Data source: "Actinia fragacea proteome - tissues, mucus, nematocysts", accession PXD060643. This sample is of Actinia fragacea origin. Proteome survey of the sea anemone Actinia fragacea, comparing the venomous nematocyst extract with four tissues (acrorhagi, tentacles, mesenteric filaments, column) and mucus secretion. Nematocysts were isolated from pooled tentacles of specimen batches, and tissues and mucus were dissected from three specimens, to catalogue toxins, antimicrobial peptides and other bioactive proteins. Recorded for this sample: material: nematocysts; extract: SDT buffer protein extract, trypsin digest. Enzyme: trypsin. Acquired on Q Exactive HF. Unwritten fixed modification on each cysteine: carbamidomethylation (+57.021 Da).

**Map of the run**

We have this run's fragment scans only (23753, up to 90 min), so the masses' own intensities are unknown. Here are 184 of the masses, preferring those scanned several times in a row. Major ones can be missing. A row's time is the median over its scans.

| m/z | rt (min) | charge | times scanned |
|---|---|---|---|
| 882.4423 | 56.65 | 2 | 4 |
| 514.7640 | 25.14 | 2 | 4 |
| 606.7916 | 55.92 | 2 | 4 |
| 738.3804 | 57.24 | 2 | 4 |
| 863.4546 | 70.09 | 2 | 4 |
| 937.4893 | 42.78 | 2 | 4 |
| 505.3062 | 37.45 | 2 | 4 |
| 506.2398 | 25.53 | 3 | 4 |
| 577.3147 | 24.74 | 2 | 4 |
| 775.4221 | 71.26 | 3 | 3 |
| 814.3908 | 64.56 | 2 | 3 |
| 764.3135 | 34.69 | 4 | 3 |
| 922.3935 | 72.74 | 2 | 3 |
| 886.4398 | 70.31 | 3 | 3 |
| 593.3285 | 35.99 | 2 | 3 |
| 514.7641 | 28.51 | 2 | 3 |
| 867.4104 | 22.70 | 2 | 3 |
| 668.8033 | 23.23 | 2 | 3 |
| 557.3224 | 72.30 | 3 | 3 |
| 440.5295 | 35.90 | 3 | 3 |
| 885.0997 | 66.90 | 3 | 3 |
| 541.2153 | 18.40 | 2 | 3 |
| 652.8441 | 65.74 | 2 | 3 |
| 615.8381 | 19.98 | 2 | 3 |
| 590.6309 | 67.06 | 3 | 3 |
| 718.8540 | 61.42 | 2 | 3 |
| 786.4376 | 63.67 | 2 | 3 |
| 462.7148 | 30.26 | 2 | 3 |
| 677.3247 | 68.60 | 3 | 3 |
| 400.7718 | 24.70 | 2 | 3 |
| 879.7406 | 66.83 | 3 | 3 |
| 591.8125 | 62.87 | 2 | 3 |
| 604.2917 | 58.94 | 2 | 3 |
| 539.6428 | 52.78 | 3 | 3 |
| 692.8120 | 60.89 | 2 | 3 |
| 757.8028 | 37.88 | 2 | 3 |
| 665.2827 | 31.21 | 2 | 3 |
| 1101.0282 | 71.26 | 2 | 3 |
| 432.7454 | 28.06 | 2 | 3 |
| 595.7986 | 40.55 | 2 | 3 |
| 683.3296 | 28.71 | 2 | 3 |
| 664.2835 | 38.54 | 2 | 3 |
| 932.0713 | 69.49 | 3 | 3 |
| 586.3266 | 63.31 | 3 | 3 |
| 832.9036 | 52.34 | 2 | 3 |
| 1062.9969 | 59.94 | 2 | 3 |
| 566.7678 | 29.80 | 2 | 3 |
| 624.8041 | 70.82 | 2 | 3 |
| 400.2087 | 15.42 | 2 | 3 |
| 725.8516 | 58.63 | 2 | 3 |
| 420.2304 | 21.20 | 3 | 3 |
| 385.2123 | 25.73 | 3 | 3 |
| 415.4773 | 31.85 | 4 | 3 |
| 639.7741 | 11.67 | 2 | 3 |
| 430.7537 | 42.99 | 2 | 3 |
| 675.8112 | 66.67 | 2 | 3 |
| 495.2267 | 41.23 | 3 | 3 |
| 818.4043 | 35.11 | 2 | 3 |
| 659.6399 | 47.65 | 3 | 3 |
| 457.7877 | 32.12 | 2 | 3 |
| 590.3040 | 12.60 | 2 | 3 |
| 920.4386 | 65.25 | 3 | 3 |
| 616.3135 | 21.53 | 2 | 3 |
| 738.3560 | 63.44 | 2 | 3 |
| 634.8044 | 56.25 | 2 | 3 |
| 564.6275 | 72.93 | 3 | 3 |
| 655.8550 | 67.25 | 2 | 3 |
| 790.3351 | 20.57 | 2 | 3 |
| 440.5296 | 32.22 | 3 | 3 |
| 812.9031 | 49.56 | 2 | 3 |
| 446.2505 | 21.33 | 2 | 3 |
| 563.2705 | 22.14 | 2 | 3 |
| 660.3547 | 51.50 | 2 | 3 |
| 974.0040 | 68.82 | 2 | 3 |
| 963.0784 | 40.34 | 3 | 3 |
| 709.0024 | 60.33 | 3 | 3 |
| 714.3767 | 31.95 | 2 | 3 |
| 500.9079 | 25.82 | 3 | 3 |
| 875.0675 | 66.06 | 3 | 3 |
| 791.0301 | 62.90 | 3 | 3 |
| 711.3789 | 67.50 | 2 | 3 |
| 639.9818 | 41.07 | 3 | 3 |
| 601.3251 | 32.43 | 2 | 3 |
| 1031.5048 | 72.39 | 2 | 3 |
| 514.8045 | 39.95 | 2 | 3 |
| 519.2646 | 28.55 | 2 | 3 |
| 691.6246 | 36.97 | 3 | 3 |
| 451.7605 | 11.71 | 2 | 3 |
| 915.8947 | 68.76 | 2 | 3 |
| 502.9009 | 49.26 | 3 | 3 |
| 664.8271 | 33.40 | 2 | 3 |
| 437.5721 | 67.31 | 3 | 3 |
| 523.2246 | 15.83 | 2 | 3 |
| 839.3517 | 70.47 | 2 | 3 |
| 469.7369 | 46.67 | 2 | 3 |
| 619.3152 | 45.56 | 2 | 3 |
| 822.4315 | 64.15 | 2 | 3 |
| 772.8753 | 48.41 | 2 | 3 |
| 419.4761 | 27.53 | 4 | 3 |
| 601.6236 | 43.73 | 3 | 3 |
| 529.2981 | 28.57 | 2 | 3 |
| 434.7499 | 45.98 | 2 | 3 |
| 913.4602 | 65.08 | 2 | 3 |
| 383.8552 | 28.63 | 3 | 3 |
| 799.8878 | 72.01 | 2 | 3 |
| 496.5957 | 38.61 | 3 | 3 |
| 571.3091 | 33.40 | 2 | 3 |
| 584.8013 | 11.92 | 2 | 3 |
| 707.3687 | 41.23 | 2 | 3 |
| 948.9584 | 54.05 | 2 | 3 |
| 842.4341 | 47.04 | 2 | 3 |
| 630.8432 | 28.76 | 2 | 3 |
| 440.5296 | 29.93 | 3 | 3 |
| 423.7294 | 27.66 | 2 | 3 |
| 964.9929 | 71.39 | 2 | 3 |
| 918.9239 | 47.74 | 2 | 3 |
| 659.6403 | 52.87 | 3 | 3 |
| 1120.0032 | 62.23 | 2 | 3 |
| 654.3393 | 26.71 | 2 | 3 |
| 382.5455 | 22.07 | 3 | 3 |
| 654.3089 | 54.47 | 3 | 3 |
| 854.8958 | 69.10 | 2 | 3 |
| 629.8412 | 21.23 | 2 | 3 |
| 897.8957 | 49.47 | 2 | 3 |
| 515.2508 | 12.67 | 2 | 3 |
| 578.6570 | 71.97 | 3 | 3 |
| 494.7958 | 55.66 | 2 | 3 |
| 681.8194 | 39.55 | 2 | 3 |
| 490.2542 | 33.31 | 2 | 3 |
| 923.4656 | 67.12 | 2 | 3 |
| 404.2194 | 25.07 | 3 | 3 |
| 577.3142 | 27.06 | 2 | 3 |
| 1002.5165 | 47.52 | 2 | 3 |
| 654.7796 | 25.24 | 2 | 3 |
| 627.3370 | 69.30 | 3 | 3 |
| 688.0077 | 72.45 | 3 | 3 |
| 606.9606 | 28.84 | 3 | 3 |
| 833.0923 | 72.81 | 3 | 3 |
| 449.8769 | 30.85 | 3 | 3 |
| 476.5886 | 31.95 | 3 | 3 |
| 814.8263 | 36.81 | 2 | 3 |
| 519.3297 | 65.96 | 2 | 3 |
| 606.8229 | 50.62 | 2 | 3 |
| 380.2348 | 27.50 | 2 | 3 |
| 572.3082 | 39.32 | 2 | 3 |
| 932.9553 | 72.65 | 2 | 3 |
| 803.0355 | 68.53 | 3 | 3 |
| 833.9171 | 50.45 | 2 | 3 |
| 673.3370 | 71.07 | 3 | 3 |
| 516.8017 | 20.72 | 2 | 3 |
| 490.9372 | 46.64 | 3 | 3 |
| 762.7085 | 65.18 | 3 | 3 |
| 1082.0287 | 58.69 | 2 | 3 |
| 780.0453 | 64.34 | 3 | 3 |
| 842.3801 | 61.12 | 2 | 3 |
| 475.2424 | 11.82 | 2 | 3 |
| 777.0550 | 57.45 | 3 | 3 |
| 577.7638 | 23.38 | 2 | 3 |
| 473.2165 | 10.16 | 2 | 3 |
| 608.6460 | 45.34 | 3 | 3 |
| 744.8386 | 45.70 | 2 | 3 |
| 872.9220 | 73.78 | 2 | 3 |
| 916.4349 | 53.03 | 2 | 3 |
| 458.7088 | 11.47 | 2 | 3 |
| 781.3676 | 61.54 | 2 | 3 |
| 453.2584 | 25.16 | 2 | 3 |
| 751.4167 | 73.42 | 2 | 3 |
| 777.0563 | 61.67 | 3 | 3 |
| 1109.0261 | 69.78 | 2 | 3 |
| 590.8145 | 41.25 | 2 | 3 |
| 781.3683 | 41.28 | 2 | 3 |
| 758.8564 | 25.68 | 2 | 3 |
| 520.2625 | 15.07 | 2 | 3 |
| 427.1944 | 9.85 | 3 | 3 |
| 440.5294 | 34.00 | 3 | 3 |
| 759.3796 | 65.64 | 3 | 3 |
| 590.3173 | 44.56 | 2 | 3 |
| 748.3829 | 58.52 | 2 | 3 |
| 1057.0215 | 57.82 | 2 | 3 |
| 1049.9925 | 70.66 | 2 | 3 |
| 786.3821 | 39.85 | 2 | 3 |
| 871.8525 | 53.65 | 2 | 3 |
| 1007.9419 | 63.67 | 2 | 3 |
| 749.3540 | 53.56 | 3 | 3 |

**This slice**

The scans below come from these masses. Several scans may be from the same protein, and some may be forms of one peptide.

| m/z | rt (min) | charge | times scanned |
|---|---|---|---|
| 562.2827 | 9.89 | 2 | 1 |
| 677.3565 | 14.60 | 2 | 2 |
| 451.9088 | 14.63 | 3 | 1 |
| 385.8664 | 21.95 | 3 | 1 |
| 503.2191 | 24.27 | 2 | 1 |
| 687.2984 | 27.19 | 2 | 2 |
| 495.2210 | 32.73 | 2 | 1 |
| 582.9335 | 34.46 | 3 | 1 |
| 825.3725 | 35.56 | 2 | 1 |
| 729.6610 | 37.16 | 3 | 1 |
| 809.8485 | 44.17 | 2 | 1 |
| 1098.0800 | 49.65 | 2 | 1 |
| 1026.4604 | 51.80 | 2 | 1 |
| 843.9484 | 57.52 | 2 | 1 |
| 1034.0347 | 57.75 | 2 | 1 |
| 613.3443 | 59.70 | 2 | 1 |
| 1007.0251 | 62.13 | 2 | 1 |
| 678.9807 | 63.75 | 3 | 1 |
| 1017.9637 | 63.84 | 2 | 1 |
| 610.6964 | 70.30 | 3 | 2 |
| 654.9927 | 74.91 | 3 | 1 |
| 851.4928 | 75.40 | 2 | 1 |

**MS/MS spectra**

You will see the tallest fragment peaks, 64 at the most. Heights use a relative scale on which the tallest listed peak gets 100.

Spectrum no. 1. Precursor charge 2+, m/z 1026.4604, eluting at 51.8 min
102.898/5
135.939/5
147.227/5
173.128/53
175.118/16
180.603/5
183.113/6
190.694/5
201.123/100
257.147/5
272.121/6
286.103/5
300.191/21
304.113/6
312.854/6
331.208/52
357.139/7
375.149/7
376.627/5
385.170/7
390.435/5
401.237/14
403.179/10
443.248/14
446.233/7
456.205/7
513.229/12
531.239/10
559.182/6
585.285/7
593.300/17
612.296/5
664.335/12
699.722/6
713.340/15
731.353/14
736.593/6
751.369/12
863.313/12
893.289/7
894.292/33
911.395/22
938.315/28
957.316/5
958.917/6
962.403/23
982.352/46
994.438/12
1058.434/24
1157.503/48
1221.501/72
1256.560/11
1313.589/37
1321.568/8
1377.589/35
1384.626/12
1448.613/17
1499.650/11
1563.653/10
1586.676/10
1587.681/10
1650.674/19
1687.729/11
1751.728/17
Best hit: TVVTSDAGVYM(ox)CSAFDGVR selected as M+1, 0.99
Fragment ions: 173.128: a2, 175.118: y1, 183.113: b2-H2O, 201.123: b2, 272.121: int(DGV), 286.103: int(TSD-H2O), 300.191: b3, 304.113: int(TSD), 331.208: y3, 375.149: int(TSDA), 401.237: b4, 403.179: int(VTSD), 446.233: y4, 585.285: b6-H2O, 593.300: y5, 664.335: y6, 713.340: b8-H2O, 731.353: b8, 751.369: y7, 911.395: y8, 994.438: y9-CH4SO, 1058.434: y9, 1157.503: y10-CH4SO, 1221.501: y10, 1256.560: y11-CH4SO, 1313.589: y12-CH4SO, 1377.589: y12, 1384.626: y13-CH4SO, 1448.613: y13, 1499.650: y14-CH4SO, 1563.653: y14, 1586.676: y15-CH4SO, 1587.681: b15-H2O, 1650.674: y15, 1687.729: y16-CH4SO, 1751.728: y16

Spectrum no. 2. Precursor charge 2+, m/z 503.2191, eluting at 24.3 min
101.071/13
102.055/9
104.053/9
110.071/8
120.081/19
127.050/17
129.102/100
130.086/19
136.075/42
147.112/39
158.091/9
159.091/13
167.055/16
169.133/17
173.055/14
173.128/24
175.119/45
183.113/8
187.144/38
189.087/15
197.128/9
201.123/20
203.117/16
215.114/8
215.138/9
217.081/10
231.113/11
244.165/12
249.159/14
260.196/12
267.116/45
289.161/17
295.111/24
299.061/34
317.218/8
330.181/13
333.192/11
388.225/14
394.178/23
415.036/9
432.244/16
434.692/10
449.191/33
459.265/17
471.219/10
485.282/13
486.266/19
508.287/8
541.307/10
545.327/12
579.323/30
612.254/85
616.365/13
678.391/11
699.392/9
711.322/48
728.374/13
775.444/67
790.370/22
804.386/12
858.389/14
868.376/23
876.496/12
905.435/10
Best hit: M(ox)FVYGGCR, 0.99
Fragment ions: 104.053: imm M, 120.081: imm F, 136.075: imm Y, 158.091: y1-NH3, 175.119: y1, 231.113: b2-CH4SO, 267.116: a2, 295.111: b2, 330.181: b3-CH4SO, 394.178: b3, 449.191: y4, 471.219: parent-CH4SO++, 612.254: y5, 711.322: y6, 858.389: y7

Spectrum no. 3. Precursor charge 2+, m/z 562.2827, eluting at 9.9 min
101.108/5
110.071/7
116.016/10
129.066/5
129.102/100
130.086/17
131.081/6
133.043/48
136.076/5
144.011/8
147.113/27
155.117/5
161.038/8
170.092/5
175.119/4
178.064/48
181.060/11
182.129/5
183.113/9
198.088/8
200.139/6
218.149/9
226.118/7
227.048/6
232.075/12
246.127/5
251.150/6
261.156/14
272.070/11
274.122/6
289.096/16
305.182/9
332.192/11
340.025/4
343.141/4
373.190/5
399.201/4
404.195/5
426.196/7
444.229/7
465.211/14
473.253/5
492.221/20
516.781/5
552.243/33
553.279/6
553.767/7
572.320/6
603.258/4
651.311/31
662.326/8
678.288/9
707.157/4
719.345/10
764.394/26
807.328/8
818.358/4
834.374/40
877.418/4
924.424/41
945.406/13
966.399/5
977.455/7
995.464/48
Best hit: KACLVSCSAK, 0.99
Fragment ions: 101.108: a1, 129.102: y1-H2O, 130.086: y1-NH3, 133.043: imm C(cam), 147.113: y1, 182.129: b2-H2O, 183.113: b2-NH3, 200.139: b2, 218.149: y2, 305.182: y3, 343.141: b3-NH3, 373.190: int(CLV), 444.229: int(ACLV), 465.211: y4, 473.253: b4, 552.243: y5, 553.279: parent-H2O++, 553.767: parent-NH3++, 572.320: b5, 651.311: y6, 764.394: y7, 924.424: y8, 977.455: b9, 995.464: y9

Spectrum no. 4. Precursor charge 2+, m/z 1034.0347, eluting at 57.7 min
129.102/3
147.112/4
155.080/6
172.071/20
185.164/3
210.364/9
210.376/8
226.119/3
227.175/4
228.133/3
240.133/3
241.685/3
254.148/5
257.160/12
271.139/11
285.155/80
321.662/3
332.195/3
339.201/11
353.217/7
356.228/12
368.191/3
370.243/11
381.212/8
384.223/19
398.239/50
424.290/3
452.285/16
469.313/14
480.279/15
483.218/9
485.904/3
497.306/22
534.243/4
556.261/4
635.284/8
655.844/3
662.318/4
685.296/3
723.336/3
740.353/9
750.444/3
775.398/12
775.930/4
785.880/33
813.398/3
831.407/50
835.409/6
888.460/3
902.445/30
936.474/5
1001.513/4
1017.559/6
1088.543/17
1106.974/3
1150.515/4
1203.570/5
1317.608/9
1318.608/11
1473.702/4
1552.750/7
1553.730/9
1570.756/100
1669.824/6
Best hit: GNILVPGVNDSVAPVTEEEK, 0.98
Fragment ions: 129.102: y1-H2O, 147.112: y1, 155.080: int(PG), 172.071: b2, 227.175: int(IL), 228.133: int(NI), 254.148: int(VPG), 257.160: a3, 271.139: int(GVN), 285.155: b3, 353.217: int(VPGV), 368.191: int(PGVN), 370.243: a4, 381.212: b4-NH3, 398.239: b4, 469.313: a5, 480.279: b5-NH3, 483.218: int(PGVND), 497.306: b5, 534.243: y4, 556.261: int(PVTEE), 635.284: y5, 750.444: b8, 785.880: y15++, 813.398: y7-H2O, 831.407: y7, 835.409: y16++, 902.445: y8, 1001.513: y9, 1088.543: y10, 1203.570: y11, 1317.608: y12, 1318.608: y12 M+1, 1473.702: y14, 1552.750: y15-H2O, 1553.730: y15-NH3, 1570.756: y15, 1669.824: y16

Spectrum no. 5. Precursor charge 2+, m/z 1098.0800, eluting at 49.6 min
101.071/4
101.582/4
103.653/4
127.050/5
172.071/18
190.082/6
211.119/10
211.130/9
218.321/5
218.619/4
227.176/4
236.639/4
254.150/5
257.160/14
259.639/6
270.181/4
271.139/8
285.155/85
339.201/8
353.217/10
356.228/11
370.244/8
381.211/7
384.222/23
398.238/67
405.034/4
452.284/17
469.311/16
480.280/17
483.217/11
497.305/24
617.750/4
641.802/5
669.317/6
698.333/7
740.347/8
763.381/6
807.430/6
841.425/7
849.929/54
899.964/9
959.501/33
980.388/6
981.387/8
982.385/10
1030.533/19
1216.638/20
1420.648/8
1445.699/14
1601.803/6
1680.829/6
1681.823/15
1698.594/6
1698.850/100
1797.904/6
Compared with scan 4, this peptide measures about 128.09 Da heavier. Shared peaks include scan 4's b2, b3, b4 and b5. Shifted by that mass: scan 4's y5 to 763.381 (y6 here), y7 to 959.501 (y8 here), y8 to 1030.533 (y9 here), y10 to 1216.638 (y11 here), y12 to 1445.699 (y13 here).
Best hit: GNILVPGVNDSVAPVTEEEKK, 0.98
Fragment ions: 172.071: b2, 227.176: int(IL), 254.150: int(VPG), 257.160: a3, 271.139: int(GVN), 285.155: b3, 353.217: int(VPGV), 370.244: a4, 381.211: b4-NH3, 398.238: b4, 469.311: a5, 480.280: b5-NH3, 483.217: int(PGVND), 497.305: b5, 763.381: y6, 849.929: y16++, 959.501: y8, 1030.533: y9, 1216.638: y11, 1445.699: y13, 1601.803: y15, 1680.829: y16-H2O, 1681.823: y16-NH3, 1698.850: y16, 1797.904: y17

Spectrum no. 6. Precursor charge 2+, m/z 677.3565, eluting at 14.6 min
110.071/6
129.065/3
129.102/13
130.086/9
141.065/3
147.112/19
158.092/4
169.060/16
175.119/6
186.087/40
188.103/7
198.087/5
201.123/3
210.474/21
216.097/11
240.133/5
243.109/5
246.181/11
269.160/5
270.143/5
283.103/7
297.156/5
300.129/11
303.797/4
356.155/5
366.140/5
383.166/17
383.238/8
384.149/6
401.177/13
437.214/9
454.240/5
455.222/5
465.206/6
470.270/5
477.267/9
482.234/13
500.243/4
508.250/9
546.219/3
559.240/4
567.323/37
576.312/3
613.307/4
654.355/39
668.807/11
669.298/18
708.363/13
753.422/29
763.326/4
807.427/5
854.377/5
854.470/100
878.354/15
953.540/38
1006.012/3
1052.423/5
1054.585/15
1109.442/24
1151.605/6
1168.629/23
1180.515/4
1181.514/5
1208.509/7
Best hit: GQNTVTVSPSHVK, 0.90
Fragment ions: 110.071: imm H, 129.102: y1-H2O, 130.086: y1-NH3, 147.112: y1, 158.092: a2, 169.060: b2-NH3, 186.087: b2, 188.103: int(NT-CO), 198.087: int(NT-H2O), 201.123: int(TV), 216.097: int(NT), 243.109: int(QN), 246.181: y2, 283.103: b3-NH3, 300.129: b3, 383.166: b4-H2O, 383.238: y3, 384.149: b4-NH3, 401.177: b4, 470.270: y4, 482.234: b5-H2O, 500.243: b5, 567.323: y5, 654.355: y6, 753.422: y7, 854.470: y8, 953.540: y9, 1054.585: y10, 1151.605: y11-NH3, 1168.629: y11

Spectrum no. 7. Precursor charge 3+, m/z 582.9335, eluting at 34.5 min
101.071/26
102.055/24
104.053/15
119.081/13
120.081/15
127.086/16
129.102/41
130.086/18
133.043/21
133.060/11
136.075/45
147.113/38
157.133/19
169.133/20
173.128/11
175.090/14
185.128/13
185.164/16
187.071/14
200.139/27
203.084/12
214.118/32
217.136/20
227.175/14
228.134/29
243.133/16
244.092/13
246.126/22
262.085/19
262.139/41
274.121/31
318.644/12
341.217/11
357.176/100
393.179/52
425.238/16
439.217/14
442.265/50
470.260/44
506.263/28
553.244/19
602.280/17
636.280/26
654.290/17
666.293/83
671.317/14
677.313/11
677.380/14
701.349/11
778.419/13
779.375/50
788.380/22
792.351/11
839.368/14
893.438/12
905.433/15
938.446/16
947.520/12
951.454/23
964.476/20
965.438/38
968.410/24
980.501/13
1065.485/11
Best hit: KTCYTQGEICIMDK, 0.99
Fragment ions: 101.071: imm Q, 102.055: imm E, 104.053: imm M, 129.102: y1-H2O, 130.086: y1-NH3, 133.043: imm C(cam), 136.075: imm Y, 147.113: y1, 262.139: y2, 318.644: b5-H2O++, 393.179: y3, 506.263: y4, 553.244: b4, 636.280: b5-H2O, 654.290: b5, 666.293: y5, 779.375: y6, 839.368: b7, 965.438: y8, 968.410: b8

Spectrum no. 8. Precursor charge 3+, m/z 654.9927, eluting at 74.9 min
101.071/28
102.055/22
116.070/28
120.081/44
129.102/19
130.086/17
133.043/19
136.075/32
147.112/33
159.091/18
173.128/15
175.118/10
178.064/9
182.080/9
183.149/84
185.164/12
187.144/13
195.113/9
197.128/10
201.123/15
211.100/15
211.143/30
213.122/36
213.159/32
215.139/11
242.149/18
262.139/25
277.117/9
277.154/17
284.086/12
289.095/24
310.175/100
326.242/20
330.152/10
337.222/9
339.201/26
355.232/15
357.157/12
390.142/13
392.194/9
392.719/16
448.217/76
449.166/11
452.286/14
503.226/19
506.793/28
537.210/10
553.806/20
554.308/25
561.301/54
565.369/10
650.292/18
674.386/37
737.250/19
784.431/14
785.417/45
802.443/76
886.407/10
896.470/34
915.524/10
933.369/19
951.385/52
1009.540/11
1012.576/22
Best hit: ITCQFEGDPIQIIWDK, 0.99
Fragment ions: 101.071: imm Q, 102.055: imm E, 120.081: imm F, 129.102: y1-H2O, 130.086: y1-NH3, 133.043: imm C(cam), 147.112: y1, 159.091: imm W, 183.149: int(PI-CO), 187.144: a2, 197.128: b2-H2O, 211.143: int(PI), 215.139: b2, 242.149: int(IQ), 262.139: y2, 277.117: int(FE), 289.095: int(CQ), 339.201: int(PIQ), 355.232: int(IQI), 357.157: b3-H2O, 390.142: int(TCQ), 392.719: y6-H2O++, 448.217: y3, 449.166: int(FEGD), 452.286: int(PIQI), 503.226: b4, 506.793: y8++, 537.210: int(TCQF), 561.301: y4, 565.369: int(PIQII), 650.292: b5, 674.386: y5, 784.431: y6-H2O, 785.417: y6-NH3, 802.443: y6, 915.524: y7, 933.369: b8-H2O, 951.385: b8, 1012.576: y8

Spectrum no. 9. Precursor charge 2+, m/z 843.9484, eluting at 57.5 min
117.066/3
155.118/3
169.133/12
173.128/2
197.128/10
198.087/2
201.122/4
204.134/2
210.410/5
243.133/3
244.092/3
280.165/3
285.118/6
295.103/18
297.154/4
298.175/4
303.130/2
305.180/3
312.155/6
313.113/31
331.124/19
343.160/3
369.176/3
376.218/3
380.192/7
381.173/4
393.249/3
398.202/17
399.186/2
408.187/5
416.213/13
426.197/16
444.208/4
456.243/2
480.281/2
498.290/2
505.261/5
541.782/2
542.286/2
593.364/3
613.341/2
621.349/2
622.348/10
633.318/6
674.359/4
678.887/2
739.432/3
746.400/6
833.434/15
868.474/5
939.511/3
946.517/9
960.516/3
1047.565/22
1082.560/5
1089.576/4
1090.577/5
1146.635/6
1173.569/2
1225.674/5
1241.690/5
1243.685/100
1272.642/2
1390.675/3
Best hit: EGGSIPVTLSLQEATGK, 0.99
Fragment ions: 169.133: int(PV-CO), 173.128: int(SI-CO), 197.128: int(PV), 201.122: int(SI), 204.134: y2, 244.092: b3, 280.165: int(SIP-H2O), 298.175: int(SIP), 303.130: a4, 305.180: y3, 313.113: b4-H2O, 331.124: b4, 376.218: y4, 416.213: a5, 426.197: b5-H2O, 444.208: b5, 498.290: int(PVTLS), 505.261: y5, 613.341: y12-H2O++, 622.348: y12++, 633.318: y6, 678.887: y13++, 746.400: y7, 833.434: y8, 946.517: y9, 1047.565: y10, 1146.635: y11, 1225.674: y12-H2O, 1243.685: y12

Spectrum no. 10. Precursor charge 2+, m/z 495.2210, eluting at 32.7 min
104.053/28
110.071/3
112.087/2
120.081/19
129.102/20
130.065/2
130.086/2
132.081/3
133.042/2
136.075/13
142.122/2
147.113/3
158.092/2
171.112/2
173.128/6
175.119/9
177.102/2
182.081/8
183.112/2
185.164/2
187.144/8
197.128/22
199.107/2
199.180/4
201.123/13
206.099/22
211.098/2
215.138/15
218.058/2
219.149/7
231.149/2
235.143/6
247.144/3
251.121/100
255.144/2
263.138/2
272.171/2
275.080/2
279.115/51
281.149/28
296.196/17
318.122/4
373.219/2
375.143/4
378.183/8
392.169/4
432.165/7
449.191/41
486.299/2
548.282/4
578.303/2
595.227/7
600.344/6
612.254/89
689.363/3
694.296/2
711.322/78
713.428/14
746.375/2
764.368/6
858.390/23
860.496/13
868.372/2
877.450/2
Relative to scan 2, the neutral mass is about 16.00 Da lighter. Recurring here: that scan's y1, y4, y5, y6 and y7. Shifted by that mass: scan 2's b2 to 279.115, b3 to 378.183.
Best hit: MFVYGGCR, 0.99
Fragment ions: 104.053: imm M, 112.087: imm R-NH3, 120.081: imm F, 133.042: imm C(cam), 136.075: imm Y, 158.092: y1-NH3, 175.119: y1, 218.058: int(GC), 219.149: int(FV-CO), 235.143: int(VY-CO), 247.144: int(FV), 251.121: a2, 263.138: int(VY), 275.080: int(GGC), 279.115: b2, 318.122: y2-NH3, 375.143: y3-NH3, 378.183: b3, 392.169: y3, 432.165: y4-NH3, 449.191: y4, 595.227: y5-NH3, 612.254: y5, 694.296: y6-NH3, 711.322: y6, 858.390: y7

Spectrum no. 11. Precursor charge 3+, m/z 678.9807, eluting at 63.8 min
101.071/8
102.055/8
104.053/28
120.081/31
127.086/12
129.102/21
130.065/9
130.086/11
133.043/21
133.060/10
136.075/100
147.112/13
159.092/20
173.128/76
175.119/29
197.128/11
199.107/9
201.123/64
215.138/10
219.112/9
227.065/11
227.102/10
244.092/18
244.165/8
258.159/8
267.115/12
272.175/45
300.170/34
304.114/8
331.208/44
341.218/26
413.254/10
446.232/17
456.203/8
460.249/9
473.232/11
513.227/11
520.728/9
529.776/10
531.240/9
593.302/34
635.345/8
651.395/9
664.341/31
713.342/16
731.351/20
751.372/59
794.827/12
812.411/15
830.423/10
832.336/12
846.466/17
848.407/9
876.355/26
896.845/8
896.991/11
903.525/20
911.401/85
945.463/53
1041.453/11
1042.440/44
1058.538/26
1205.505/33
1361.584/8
Best hit: TVVTSDAGVYMCSAFDGVR, 0.99
Fragment ions: 104.053: imm M, 120.081: imm F, 133.043: imm C(cam), 136.075: imm Y, 173.128: a2, 175.119: y1, 201.123: b2, 219.112: int(AF), 244.092: int(DAG), 304.114: int(TSD), 331.208: y3, 446.232: y4, 456.203: y8++, 593.302: y5, 664.341: y6, 713.342: b8-H2O, 731.351: b8, 751.372: y7, 812.411: b9-H2O, 830.423: b9, 911.401: y8, 1042.440: y9, 1205.505: y10, 1361.584: y12

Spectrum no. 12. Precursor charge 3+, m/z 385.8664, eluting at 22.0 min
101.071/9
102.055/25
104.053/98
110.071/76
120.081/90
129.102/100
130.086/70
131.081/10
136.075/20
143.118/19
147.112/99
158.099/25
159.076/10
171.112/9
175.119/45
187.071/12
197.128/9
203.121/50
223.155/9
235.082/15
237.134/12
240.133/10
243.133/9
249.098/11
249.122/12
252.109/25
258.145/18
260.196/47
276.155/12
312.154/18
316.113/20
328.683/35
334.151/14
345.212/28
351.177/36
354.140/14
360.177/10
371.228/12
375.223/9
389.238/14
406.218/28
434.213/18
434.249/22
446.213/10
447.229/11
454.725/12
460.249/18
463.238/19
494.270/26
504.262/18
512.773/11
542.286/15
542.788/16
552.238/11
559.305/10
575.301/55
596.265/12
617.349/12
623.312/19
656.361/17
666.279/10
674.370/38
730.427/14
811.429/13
Best hit: MVNHVADELK, 0.99
Fragment ions: 102.055: imm E, 104.053: imm M, 110.071: imm H, 129.102: y1-H2O, 130.086: y1-NH3, 143.118: int(VA-CO), 147.112: y1, 159.076: int(AD-CO), 171.112: int(VA), 187.071: int(AD), 203.121: a2, 237.134: int(HV), 243.133: int(EL), 252.109: int(NH), 260.196: y2, 316.113: int(ADE), 328.683: y6-H2O++, 351.177: int(VNH), 371.228: y3-H2O, 389.238: y3, 406.218: y7++, 454.725: y8-NH3++, 463.238: y8++, 504.262: y4, 512.773: y9++, 575.301: y5, 656.361: y6-H2O, 674.370: y6, 811.429: y7

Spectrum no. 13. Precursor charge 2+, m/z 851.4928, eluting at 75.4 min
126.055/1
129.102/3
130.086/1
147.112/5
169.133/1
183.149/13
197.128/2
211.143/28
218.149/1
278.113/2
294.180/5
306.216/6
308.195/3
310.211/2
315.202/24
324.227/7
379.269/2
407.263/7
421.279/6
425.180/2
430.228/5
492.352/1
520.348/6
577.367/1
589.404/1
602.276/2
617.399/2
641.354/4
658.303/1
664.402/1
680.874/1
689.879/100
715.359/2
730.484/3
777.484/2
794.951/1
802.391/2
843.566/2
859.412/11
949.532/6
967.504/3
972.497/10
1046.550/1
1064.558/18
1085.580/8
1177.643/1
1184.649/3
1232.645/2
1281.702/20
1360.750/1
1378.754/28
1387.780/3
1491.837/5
Best hit: LPLPPVILGSLGDDPAK, 0.99
Fragment ions: 129.102: y1-H2O, 130.086: y1-NH3, 147.112: y1, 169.133: int(PV-CO), 183.149: a2, 197.128: int(PV), 211.143: b2, 218.149: y2, 294.180: int(PPV), 306.216: b3-H2O, 308.195: int(PLP), 310.211: int(PVI), 315.202: y3, 324.227: b3, 407.263: int(LPPV), 421.279: b4, 430.228: y4, 520.348: int(PPVIL), 577.367: int(PPVILG), 589.404: a6, 602.276: y6, 617.399: b6, 641.354: y13++, 680.874: y14-H2O++, 689.879: y14++, 715.359: y7, 730.484: b7, 794.951: y16++, 802.391: y8, 843.566: b8, 859.412: y9, 972.497: y10, 1085.580: y11, 1184.649: y12, 1281.702: y13, 1360.750: y14-H2O, 1378.754: y14, 1387.780: b14, 1491.837: y15

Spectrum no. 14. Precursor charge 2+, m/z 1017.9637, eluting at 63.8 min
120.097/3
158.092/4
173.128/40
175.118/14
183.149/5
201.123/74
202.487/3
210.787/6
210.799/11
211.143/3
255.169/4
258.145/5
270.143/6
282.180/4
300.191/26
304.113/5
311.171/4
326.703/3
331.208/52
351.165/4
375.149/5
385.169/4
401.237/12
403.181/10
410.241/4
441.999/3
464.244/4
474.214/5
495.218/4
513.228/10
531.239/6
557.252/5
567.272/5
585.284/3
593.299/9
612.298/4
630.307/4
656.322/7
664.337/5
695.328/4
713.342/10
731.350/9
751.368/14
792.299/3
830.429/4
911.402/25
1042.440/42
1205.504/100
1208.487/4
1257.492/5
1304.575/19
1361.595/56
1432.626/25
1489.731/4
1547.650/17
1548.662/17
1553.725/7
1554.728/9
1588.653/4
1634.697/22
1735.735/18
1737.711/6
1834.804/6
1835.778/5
The same neutral mass as scan 11, in a different charge state and at about the same time. Shared peaks include scan 11's y3, y5, y6, y7, y8, y9, y10 and y12.
Best hit: TVVTSDAGVYMCSAFDGVR, 0.99
Fragment ions: 158.092: y1-NH3, 173.128: a2, 175.118: y1, 201.123: b2, 282.180: b3-H2O, 300.191: b3, 304.113: int(TSD), 331.208: y3, 375.149: int(TSDA), 401.237: b4, 403.181: int(VTSD), 585.284: b6-H2O, 593.299: y5, 656.322: b7-H2O, 664.337: y6, 713.342: b8-H2O, 731.350: b8, 751.368: y7, 830.429: b9, 911.402: y8, 1042.440: y9, 1205.504: y10, 1304.575: y11, 1361.595: y12, 1432.626: y13, 1547.650: y14, 1548.662: y14 M+1, 1634.697: y15, 1735.735: y16, 1834.804: y17

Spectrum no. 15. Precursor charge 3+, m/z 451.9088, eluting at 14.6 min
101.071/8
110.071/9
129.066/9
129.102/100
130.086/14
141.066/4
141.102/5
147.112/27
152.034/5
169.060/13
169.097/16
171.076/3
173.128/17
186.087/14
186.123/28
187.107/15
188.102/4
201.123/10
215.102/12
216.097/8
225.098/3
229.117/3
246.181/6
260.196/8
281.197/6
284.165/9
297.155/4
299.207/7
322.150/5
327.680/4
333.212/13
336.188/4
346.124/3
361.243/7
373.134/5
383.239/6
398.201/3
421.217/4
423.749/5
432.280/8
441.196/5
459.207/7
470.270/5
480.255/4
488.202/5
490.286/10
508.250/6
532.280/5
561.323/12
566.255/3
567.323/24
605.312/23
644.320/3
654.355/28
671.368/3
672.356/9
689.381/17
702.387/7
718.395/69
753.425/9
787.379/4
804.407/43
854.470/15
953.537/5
Same neutral mass as scan 6, at another charge and at about the same time. Recurring here: scan 6's y2, y3, y4, y5, y6, y7, y8 and y9.
Best hit: GQNTVTVSPSHVK, 0.99
Fragment ions: 101.071: imm Q, 110.071: imm H, 129.102: y1-H2O, 130.086: y1-NH3, 147.112: y1, 169.060: b2-NH3, 186.087: b2, 246.181: y2, 284.165: y5++, 322.150: int(PSH), 327.680: y6++, 383.239: y3, 421.217: int(PSHV), 470.270: y4, 567.323: y5, 654.355: y6, 753.425: y7, 854.470: y8, 953.537: y9

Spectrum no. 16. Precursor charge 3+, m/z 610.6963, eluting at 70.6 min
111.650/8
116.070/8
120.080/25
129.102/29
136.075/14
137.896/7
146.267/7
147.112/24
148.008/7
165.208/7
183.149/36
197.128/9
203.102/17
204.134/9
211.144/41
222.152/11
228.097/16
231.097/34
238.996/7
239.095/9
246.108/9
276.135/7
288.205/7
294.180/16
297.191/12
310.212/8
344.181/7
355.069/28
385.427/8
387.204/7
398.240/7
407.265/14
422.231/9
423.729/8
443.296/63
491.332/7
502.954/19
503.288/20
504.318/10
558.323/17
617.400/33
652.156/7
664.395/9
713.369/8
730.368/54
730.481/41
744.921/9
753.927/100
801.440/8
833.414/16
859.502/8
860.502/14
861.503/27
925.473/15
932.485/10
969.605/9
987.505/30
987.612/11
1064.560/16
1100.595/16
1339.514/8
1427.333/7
Compared with scan 13, this peptide measures about 128.10 Da heavier. Recurring here: that scan's b2, b6, b7 and y1. Shifted by that mass: scan 13's y3 to 443.296 (y4 here), y4 to 558.323 (y5 here), y6 to 730.368 (y7 here), y9 to 987.505 (y10 here), y10 to 1100.595 (y11 here).
Best hit: LPLPPVILGSLGDDPAKK, 0.99
Fragment ions: 129.102: y1-H2O, 147.112: y1, 183.149: a2, 197.128: int(PV), 211.144: b2, 222.152: y4++, 294.180: int(PPV), 297.191: int(PAK), 310.212: int(PVI), 407.265: int(LPPV), 422.231: y8++, 443.296: y4, 502.954: y15+++, 503.288: y15+++ M+1, 504.318: int(PLPPV), 558.323: y5, 617.400: b6, 730.368: y7, 730.481: b7, 744.921: y15-H2O++, 753.927: y15++, 969.605: b10-H2O, 987.505: y10, 987.612: b10, 1100.595: y11

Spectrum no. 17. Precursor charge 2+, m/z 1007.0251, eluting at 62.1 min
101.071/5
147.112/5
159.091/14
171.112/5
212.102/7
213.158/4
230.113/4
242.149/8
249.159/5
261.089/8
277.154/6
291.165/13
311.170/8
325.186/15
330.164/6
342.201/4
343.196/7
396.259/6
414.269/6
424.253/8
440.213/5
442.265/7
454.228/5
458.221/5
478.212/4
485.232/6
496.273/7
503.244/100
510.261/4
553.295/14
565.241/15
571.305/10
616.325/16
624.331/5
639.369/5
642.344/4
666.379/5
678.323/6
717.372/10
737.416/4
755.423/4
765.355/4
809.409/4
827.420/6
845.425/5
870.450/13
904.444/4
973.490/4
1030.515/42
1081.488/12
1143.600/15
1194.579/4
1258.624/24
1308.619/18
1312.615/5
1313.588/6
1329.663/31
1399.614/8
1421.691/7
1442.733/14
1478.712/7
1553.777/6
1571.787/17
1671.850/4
Best hit: LGATVELADIGQQTLPDGSK, 0.99
Fragment ions: 101.071: imm Q, 147.112: y1, 171.112: b2, 212.102: int(QT-H2O), 230.113: int(QT), 242.149: b3, 291.165: y3, 325.186: b4-H2O, 330.164: int(TVE), 342.201: int(VEL), 343.196: b4, 414.269: a5, 424.253: b5-H2O, 442.265: b5, 485.232: y5-H2O, 503.244: y5, 553.295: b6-H2O, 571.305: b6, 616.325: y6, 666.379: b7-H2O, 717.372: y7, 737.416: b8-H2O, 755.423: b8, 827.420: y8-H2O, 845.425: y8, 870.450: b9, 973.490: y9, 1030.515: y10, 1143.600: y11, 1258.624: y12, 1312.615: y13-NH3, 1329.663: y13, 1442.733: y14, 1553.777: y15-H2O, 1571.787: y15

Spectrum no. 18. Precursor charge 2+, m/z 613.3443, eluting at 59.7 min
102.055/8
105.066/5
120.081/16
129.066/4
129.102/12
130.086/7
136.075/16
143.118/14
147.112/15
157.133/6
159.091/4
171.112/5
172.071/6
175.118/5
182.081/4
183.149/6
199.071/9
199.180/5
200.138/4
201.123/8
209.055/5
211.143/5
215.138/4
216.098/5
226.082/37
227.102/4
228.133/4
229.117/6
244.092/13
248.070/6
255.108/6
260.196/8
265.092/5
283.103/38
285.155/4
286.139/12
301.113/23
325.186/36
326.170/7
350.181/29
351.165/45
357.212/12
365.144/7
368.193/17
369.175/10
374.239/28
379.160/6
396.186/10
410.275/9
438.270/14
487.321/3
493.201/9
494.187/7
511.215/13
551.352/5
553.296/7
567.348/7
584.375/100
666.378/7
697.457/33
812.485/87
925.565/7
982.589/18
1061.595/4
Best hit: ENGIDLPINIK, 0.99
Fragment ions: 102.055: a1, 129.102: y1-H2O, 130.086: y1-NH3, 143.118: int(GI-CO), 147.112: y1, 171.112: int(GI), 172.071: int(NG), 183.149: int(LP-CO), 200.138: int(IN-CO), 201.123: int(ID-CO), 211.143: int(LP), 216.098: a2, 226.082: b2-H2O, 228.133: int(IN), 229.117: int(ID), 244.092: b2, 260.196: y2, 283.103: b3-H2O, 285.155: int(NGI), 286.139: int(GID), 301.113: b3, 325.186: int(PIN), 326.170: int(DLP), 357.212: y3-NH3, 374.239: y3, 396.186: b4-H2O, 438.270: int(LPIN), 487.321: y4, 511.215: b5-H2O, 567.348: y5-NH3, 584.375: y5, 697.457: y6, 812.485: y7, 925.565: y8, 982.589: y9

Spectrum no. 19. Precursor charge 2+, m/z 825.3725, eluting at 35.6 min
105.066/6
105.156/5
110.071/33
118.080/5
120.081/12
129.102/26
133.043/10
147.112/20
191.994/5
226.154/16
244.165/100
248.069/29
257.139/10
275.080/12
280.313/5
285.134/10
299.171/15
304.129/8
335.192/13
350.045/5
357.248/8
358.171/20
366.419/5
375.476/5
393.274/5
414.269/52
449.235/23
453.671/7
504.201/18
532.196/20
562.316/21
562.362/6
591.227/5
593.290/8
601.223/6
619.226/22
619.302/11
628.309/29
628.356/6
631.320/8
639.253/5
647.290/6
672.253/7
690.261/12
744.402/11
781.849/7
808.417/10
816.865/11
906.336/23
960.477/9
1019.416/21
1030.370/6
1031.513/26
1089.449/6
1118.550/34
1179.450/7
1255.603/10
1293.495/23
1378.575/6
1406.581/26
Best hit: SCFHSATDICNLPK, 0.99
Fragment ions: 110.071: imm H, 120.081: imm F, 129.102: y1-H2O, 133.043: imm C(cam), 147.112: y1, 226.154: y2-H2O, 244.165: y2, 248.069: b2, 257.139: int(FH-CO), 275.080: int(CN), 285.134: int(FH), 357.248: y3, 453.671: b8++, 504.201: a4, 532.196: b4, 601.223: b5-H2O, 619.226: b5, 619.302: y11-H2O++, 628.309: y11++, 631.320: y5, 672.253: b6-H2O, 690.261: b6, 744.402: y6, 781.849: y13++, 816.865: parent-NH3++, 906.336: b8, 960.477: y8, 1019.416: b9, 1031.513: y9, 1118.550: y10, 1179.450: b10, 1255.603: y11, 1293.495: b11, 1378.575: a12, 1406.581: b12

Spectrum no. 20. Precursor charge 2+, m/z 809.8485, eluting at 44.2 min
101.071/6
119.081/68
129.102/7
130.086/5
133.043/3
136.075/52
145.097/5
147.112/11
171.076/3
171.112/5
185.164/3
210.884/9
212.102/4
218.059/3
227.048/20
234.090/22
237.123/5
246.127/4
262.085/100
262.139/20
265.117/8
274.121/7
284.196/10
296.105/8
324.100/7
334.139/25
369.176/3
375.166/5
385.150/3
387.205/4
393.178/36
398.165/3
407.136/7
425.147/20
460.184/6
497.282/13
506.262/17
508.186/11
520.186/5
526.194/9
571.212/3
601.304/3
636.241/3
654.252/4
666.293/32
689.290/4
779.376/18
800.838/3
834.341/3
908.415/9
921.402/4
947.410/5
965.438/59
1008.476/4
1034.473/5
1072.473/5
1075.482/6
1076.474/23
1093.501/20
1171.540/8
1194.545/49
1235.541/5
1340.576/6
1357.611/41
Compared with scan 7, this peptide measures about 128.10 Da lighter. Shared peaks include that scan's y1, y2, y3, y4, y5, y6 and y8. Shifted by that mass: scan 7's b4 to 425.147 (b3 here), b5 to 526.194 (b4 here).
Best hit: TCYTQGEICIMDK, 0.99
Fragment ions: 101.071: imm Q, 129.102: y1-H2O, 130.086: y1-NH3, 133.043: imm C(cam), 136.075: imm Y, 147.112: y1, 234.090: a2, 237.123: int(YT-CO), 246.127: int(IC-CO), 262.085: b2, 262.139: y2, 265.117: int(YT), 274.121: int(IC), 296.105: int(CY-CO), 324.100: int(CY), 375.166: y3-H2O, 387.205: int(ICI), 393.178: y3, 407.136: b3-H2O, 425.147: b3, 460.184: int(GEIC), 506.262: y4, 508.186: b4-H2O, 520.186: int(CIMD), 526.194: b4, 636.241: b5-H2O, 654.252: b5, 666.293: y5, 779.376: y6, 800.838: parent-H2O++, 908.415: y7, 965.438: y8, 1075.482: y9-H2O, 1076.474: y9-NH3, 1093.501: y9, 1194.545: y10, 1340.576: y11-NH3, 1357.611: y11

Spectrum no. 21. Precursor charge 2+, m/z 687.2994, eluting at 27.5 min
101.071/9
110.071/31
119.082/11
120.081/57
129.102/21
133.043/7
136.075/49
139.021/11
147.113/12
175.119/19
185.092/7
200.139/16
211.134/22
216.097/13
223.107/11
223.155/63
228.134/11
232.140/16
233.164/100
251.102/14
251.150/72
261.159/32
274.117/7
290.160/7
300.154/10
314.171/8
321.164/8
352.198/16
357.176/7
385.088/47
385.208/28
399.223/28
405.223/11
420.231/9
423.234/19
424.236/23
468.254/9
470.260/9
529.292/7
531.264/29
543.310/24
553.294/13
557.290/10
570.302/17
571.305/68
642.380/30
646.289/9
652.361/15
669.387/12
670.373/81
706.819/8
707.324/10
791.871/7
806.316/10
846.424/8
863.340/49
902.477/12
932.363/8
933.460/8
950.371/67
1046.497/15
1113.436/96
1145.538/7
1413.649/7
Best hit: FIYSGCDGNANR, 0.99
Fragment ions: 120.081: imm F, 133.043: imm C(cam), 136.075: imm Y, 175.119: y1, 233.164: a2, 261.159: b2, 531.264: y5, 646.289: y6, 806.316: y7, 863.340: y8, 932.363: y9-H2O, 950.371: y9, 1113.436: y10

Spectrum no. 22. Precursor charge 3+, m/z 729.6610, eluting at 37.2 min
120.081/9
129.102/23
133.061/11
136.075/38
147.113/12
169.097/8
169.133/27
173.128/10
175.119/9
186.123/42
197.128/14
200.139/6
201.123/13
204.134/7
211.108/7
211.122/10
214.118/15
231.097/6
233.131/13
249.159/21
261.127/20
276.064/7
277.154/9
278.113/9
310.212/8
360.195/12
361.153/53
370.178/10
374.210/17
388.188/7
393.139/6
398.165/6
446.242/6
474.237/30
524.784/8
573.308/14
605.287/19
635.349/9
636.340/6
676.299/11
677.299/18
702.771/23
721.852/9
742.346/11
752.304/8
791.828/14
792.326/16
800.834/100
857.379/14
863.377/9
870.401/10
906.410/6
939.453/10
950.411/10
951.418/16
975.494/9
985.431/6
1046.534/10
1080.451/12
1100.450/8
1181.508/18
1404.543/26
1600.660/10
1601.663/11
Best hit: NVM(ox)LLPVGSCDDGAHSQNEK, 0.90
Fragment ions: 129.102: y1-H2O, 147.113: y1, 169.133: int(PV-CO), 186.123: a2, 197.128: int(PV), 214.118: b2, 233.131: int(M(ox)L-CO), 261.127: int(M(ox)L), 276.064: int(CD), 310.212: int(LPV), 360.195: int(VM(ox)L), 361.153: b3, 374.210: int(M(ox)LL), 446.242: a4, 474.237: b4, 605.287: y5, 702.771: y13++, 742.346: y6, 752.304: y14++, 791.828: y15-H2O++, 792.326: y15-NH3++, 800.834: y15++, 857.379: y16++, 870.401: y8, 985.431: y9, 1100.450: y10, 1404.543: y13, 1600.660: y15, 1601.663: y15 M+1

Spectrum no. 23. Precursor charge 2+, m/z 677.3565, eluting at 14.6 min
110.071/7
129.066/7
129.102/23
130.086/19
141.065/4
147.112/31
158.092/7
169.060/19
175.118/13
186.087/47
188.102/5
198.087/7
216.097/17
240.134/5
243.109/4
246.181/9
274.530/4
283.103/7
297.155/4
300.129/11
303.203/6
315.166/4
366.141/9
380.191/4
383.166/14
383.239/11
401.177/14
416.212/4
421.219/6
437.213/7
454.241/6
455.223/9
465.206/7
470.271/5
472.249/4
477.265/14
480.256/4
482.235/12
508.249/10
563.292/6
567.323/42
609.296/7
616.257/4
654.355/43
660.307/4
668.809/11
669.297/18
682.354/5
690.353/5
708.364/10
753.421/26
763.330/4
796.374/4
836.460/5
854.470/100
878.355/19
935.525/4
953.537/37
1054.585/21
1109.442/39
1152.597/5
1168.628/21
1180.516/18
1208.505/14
Same precursor as scan 6 and at about the same time. Shared peaks include scan 6's y4, y5, y6, y7, y8, y9, y10 and y11.
Best hit: GQNTVTVSPSHVK, 0.90
Fragment ions: 110.071: imm H, 129.102: y1-H2O, 130.086: y1-NH3, 147.112: y1, 158.092: a2, 169.060: b2-NH3, 186.087: b2, 188.102: int(NT-CO), 198.087: int(NT-H2O), 216.097: int(NT), 243.109: int(QN), 246.181: y2, 283.103: b3-NH3, 297.155: int(NTV-H2O), 300.129: b3, 315.166: int(NTV), 383.166: b4-H2O, 383.239: y3, 401.177: b4, 416.212: int(NTVT), 421.219: int(PSHV), 470.271: y4, 482.235: b5-H2O, 567.323: y5, 654.355: y6, 682.354: b7-H2O, 753.421: y7, 836.460: y8-H2O, 854.470: y8, 935.525: y9-H2O, 953.537: y9, 1054.585: y10, 1168.628: y11

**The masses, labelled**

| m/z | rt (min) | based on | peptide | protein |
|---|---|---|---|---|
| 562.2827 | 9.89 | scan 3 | KACLVSCSAK | Neurogenic locus notch homolog protein 1-like isoform X1 (A0A6P8IW82) |
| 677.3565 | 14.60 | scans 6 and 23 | GQNTVTVSPSHVK | Neurogenic locus notch homolog protein 1-like isoform X1 (A0A6P8IW82) |
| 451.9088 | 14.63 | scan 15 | GQNTVTVSPSHVK | Neurogenic locus notch homolog protein 1-like isoform X1 (A0A6P8IW82) |
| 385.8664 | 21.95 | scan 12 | MVNHVADELK | Cytosolic non-specific dipeptidase-like isoform X1 (A0A6P8J1E9) |
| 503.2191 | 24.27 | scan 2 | M(ox)FVYGGCR | Neurogenic locus notch homolog protein 1-like isoform X1 (A0A6P8IW82) |
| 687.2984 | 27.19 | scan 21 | FIYSGCDGNANR | Neurogenic locus notch homolog protein 1-like isoform X1 (A0A6P8IW82) |
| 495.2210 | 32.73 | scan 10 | MFVYGGCR | Neurogenic locus notch homolog protein 1-like isoform X1 (A0A6P8IW82) |
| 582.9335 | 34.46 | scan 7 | KTCYTQGEICIMDK | Neurogenic locus notch homolog protein 1-like isoform X1 (A0A6P8IW82) |
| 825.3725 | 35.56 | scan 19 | SCFHSATDICNLPK | Neurogenic locus notch homolog protein 1-like isoform X1 (A0A6P8IW82) |
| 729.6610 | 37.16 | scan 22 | NVM(ox)LLPVGSCDDGAHSQNEK | Cytosolic non-specific dipeptidase-like isoform X1 (A0A6P8J1E9) |
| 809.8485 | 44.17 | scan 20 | TCYTQGEICIMDK | Neurogenic locus notch homolog protein 1-like isoform X1 (A0A6P8IW82) |
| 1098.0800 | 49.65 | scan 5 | GNILVPGVNDSVAPVTEEEKK | Cytosolic non-specific dipeptidase-like isoform X1 (A0A6P8J1E9) |
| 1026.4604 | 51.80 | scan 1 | TVVTSDAGVYM(ox)CSAFDGVR selected as M+1 | Neurogenic locus notch homolog protein 1-like isoform X1 (A0A6P8IW82) |
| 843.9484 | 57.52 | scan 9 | EGGSIPVTLSLQEATGK | Cytosolic non-specific dipeptidase-like isoform X1 (A0A6P8J1E9) |
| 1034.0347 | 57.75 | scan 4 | GNILVPGVNDSVAPVTEEEK | Cytosolic non-specific dipeptidase-like isoform X1 (A0A6P8J1E9) |
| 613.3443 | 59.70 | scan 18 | ENGIDLPINIK | Cytosolic non-specific dipeptidase-like isoform X1 (A0A6P8J1E9) |
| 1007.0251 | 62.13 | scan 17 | LGATVELADIGQQTLPDGSK | Cytosolic non-specific dipeptidase-like isoform X1 (A0A6P8J1E9) |
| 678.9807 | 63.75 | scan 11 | TVVTSDAGVYMCSAFDGVR | Neurogenic locus notch homolog protein 1-like isoform X1 (A0A6P8IW82) |
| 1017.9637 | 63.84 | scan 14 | TVVTSDAGVYMCSAFDGVR | Neurogenic locus notch homolog protein 1-like isoform X1 (A0A6P8IW82) |
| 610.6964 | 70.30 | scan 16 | LPLPPVILGSLGDDPAKK | Cytosolic non-specific dipeptidase-like isoform X1 (A0A6P8J1E9) |
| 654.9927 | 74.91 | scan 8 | ITCQFEGDPIQIIWDK | Neurogenic locus notch homolog protein 1-like isoform X1 (A0A6P8IW82) |
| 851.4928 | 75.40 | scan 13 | LPLPPVILGSLGDDPAK | Cytosolic non-specific dipeptidase-like isoform X1 (A0A6P8J1E9) |

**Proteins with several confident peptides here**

- Scans 1, 2, 3, 6, 7, 8, 10, 11, 14, 15, 19, 20, 21 and 23: 9 peptides of Neurogenic locus notch homolog protein 1-like isoform X1 (LOC116305499, A0A6P8IW82, Actinia tenebrosa). These scans cover residues 140-153, 210-222, 234-249, 271-289, 365-378, 401-408, 418-427 and 458-469 of its 2347 residues.
- Scans 4, 5, 9, 12, 13, 16, 17, 18 and 22: 9 peptides of Cytosolic non-specific dipeptidase-like isoform X1 (LOC116307316, A0A6P8J1E9, Actinia tenebrosa). These scans cover residues 46-55, 57-94, 151-161, 257-277 and 416-452 of its 475 residues.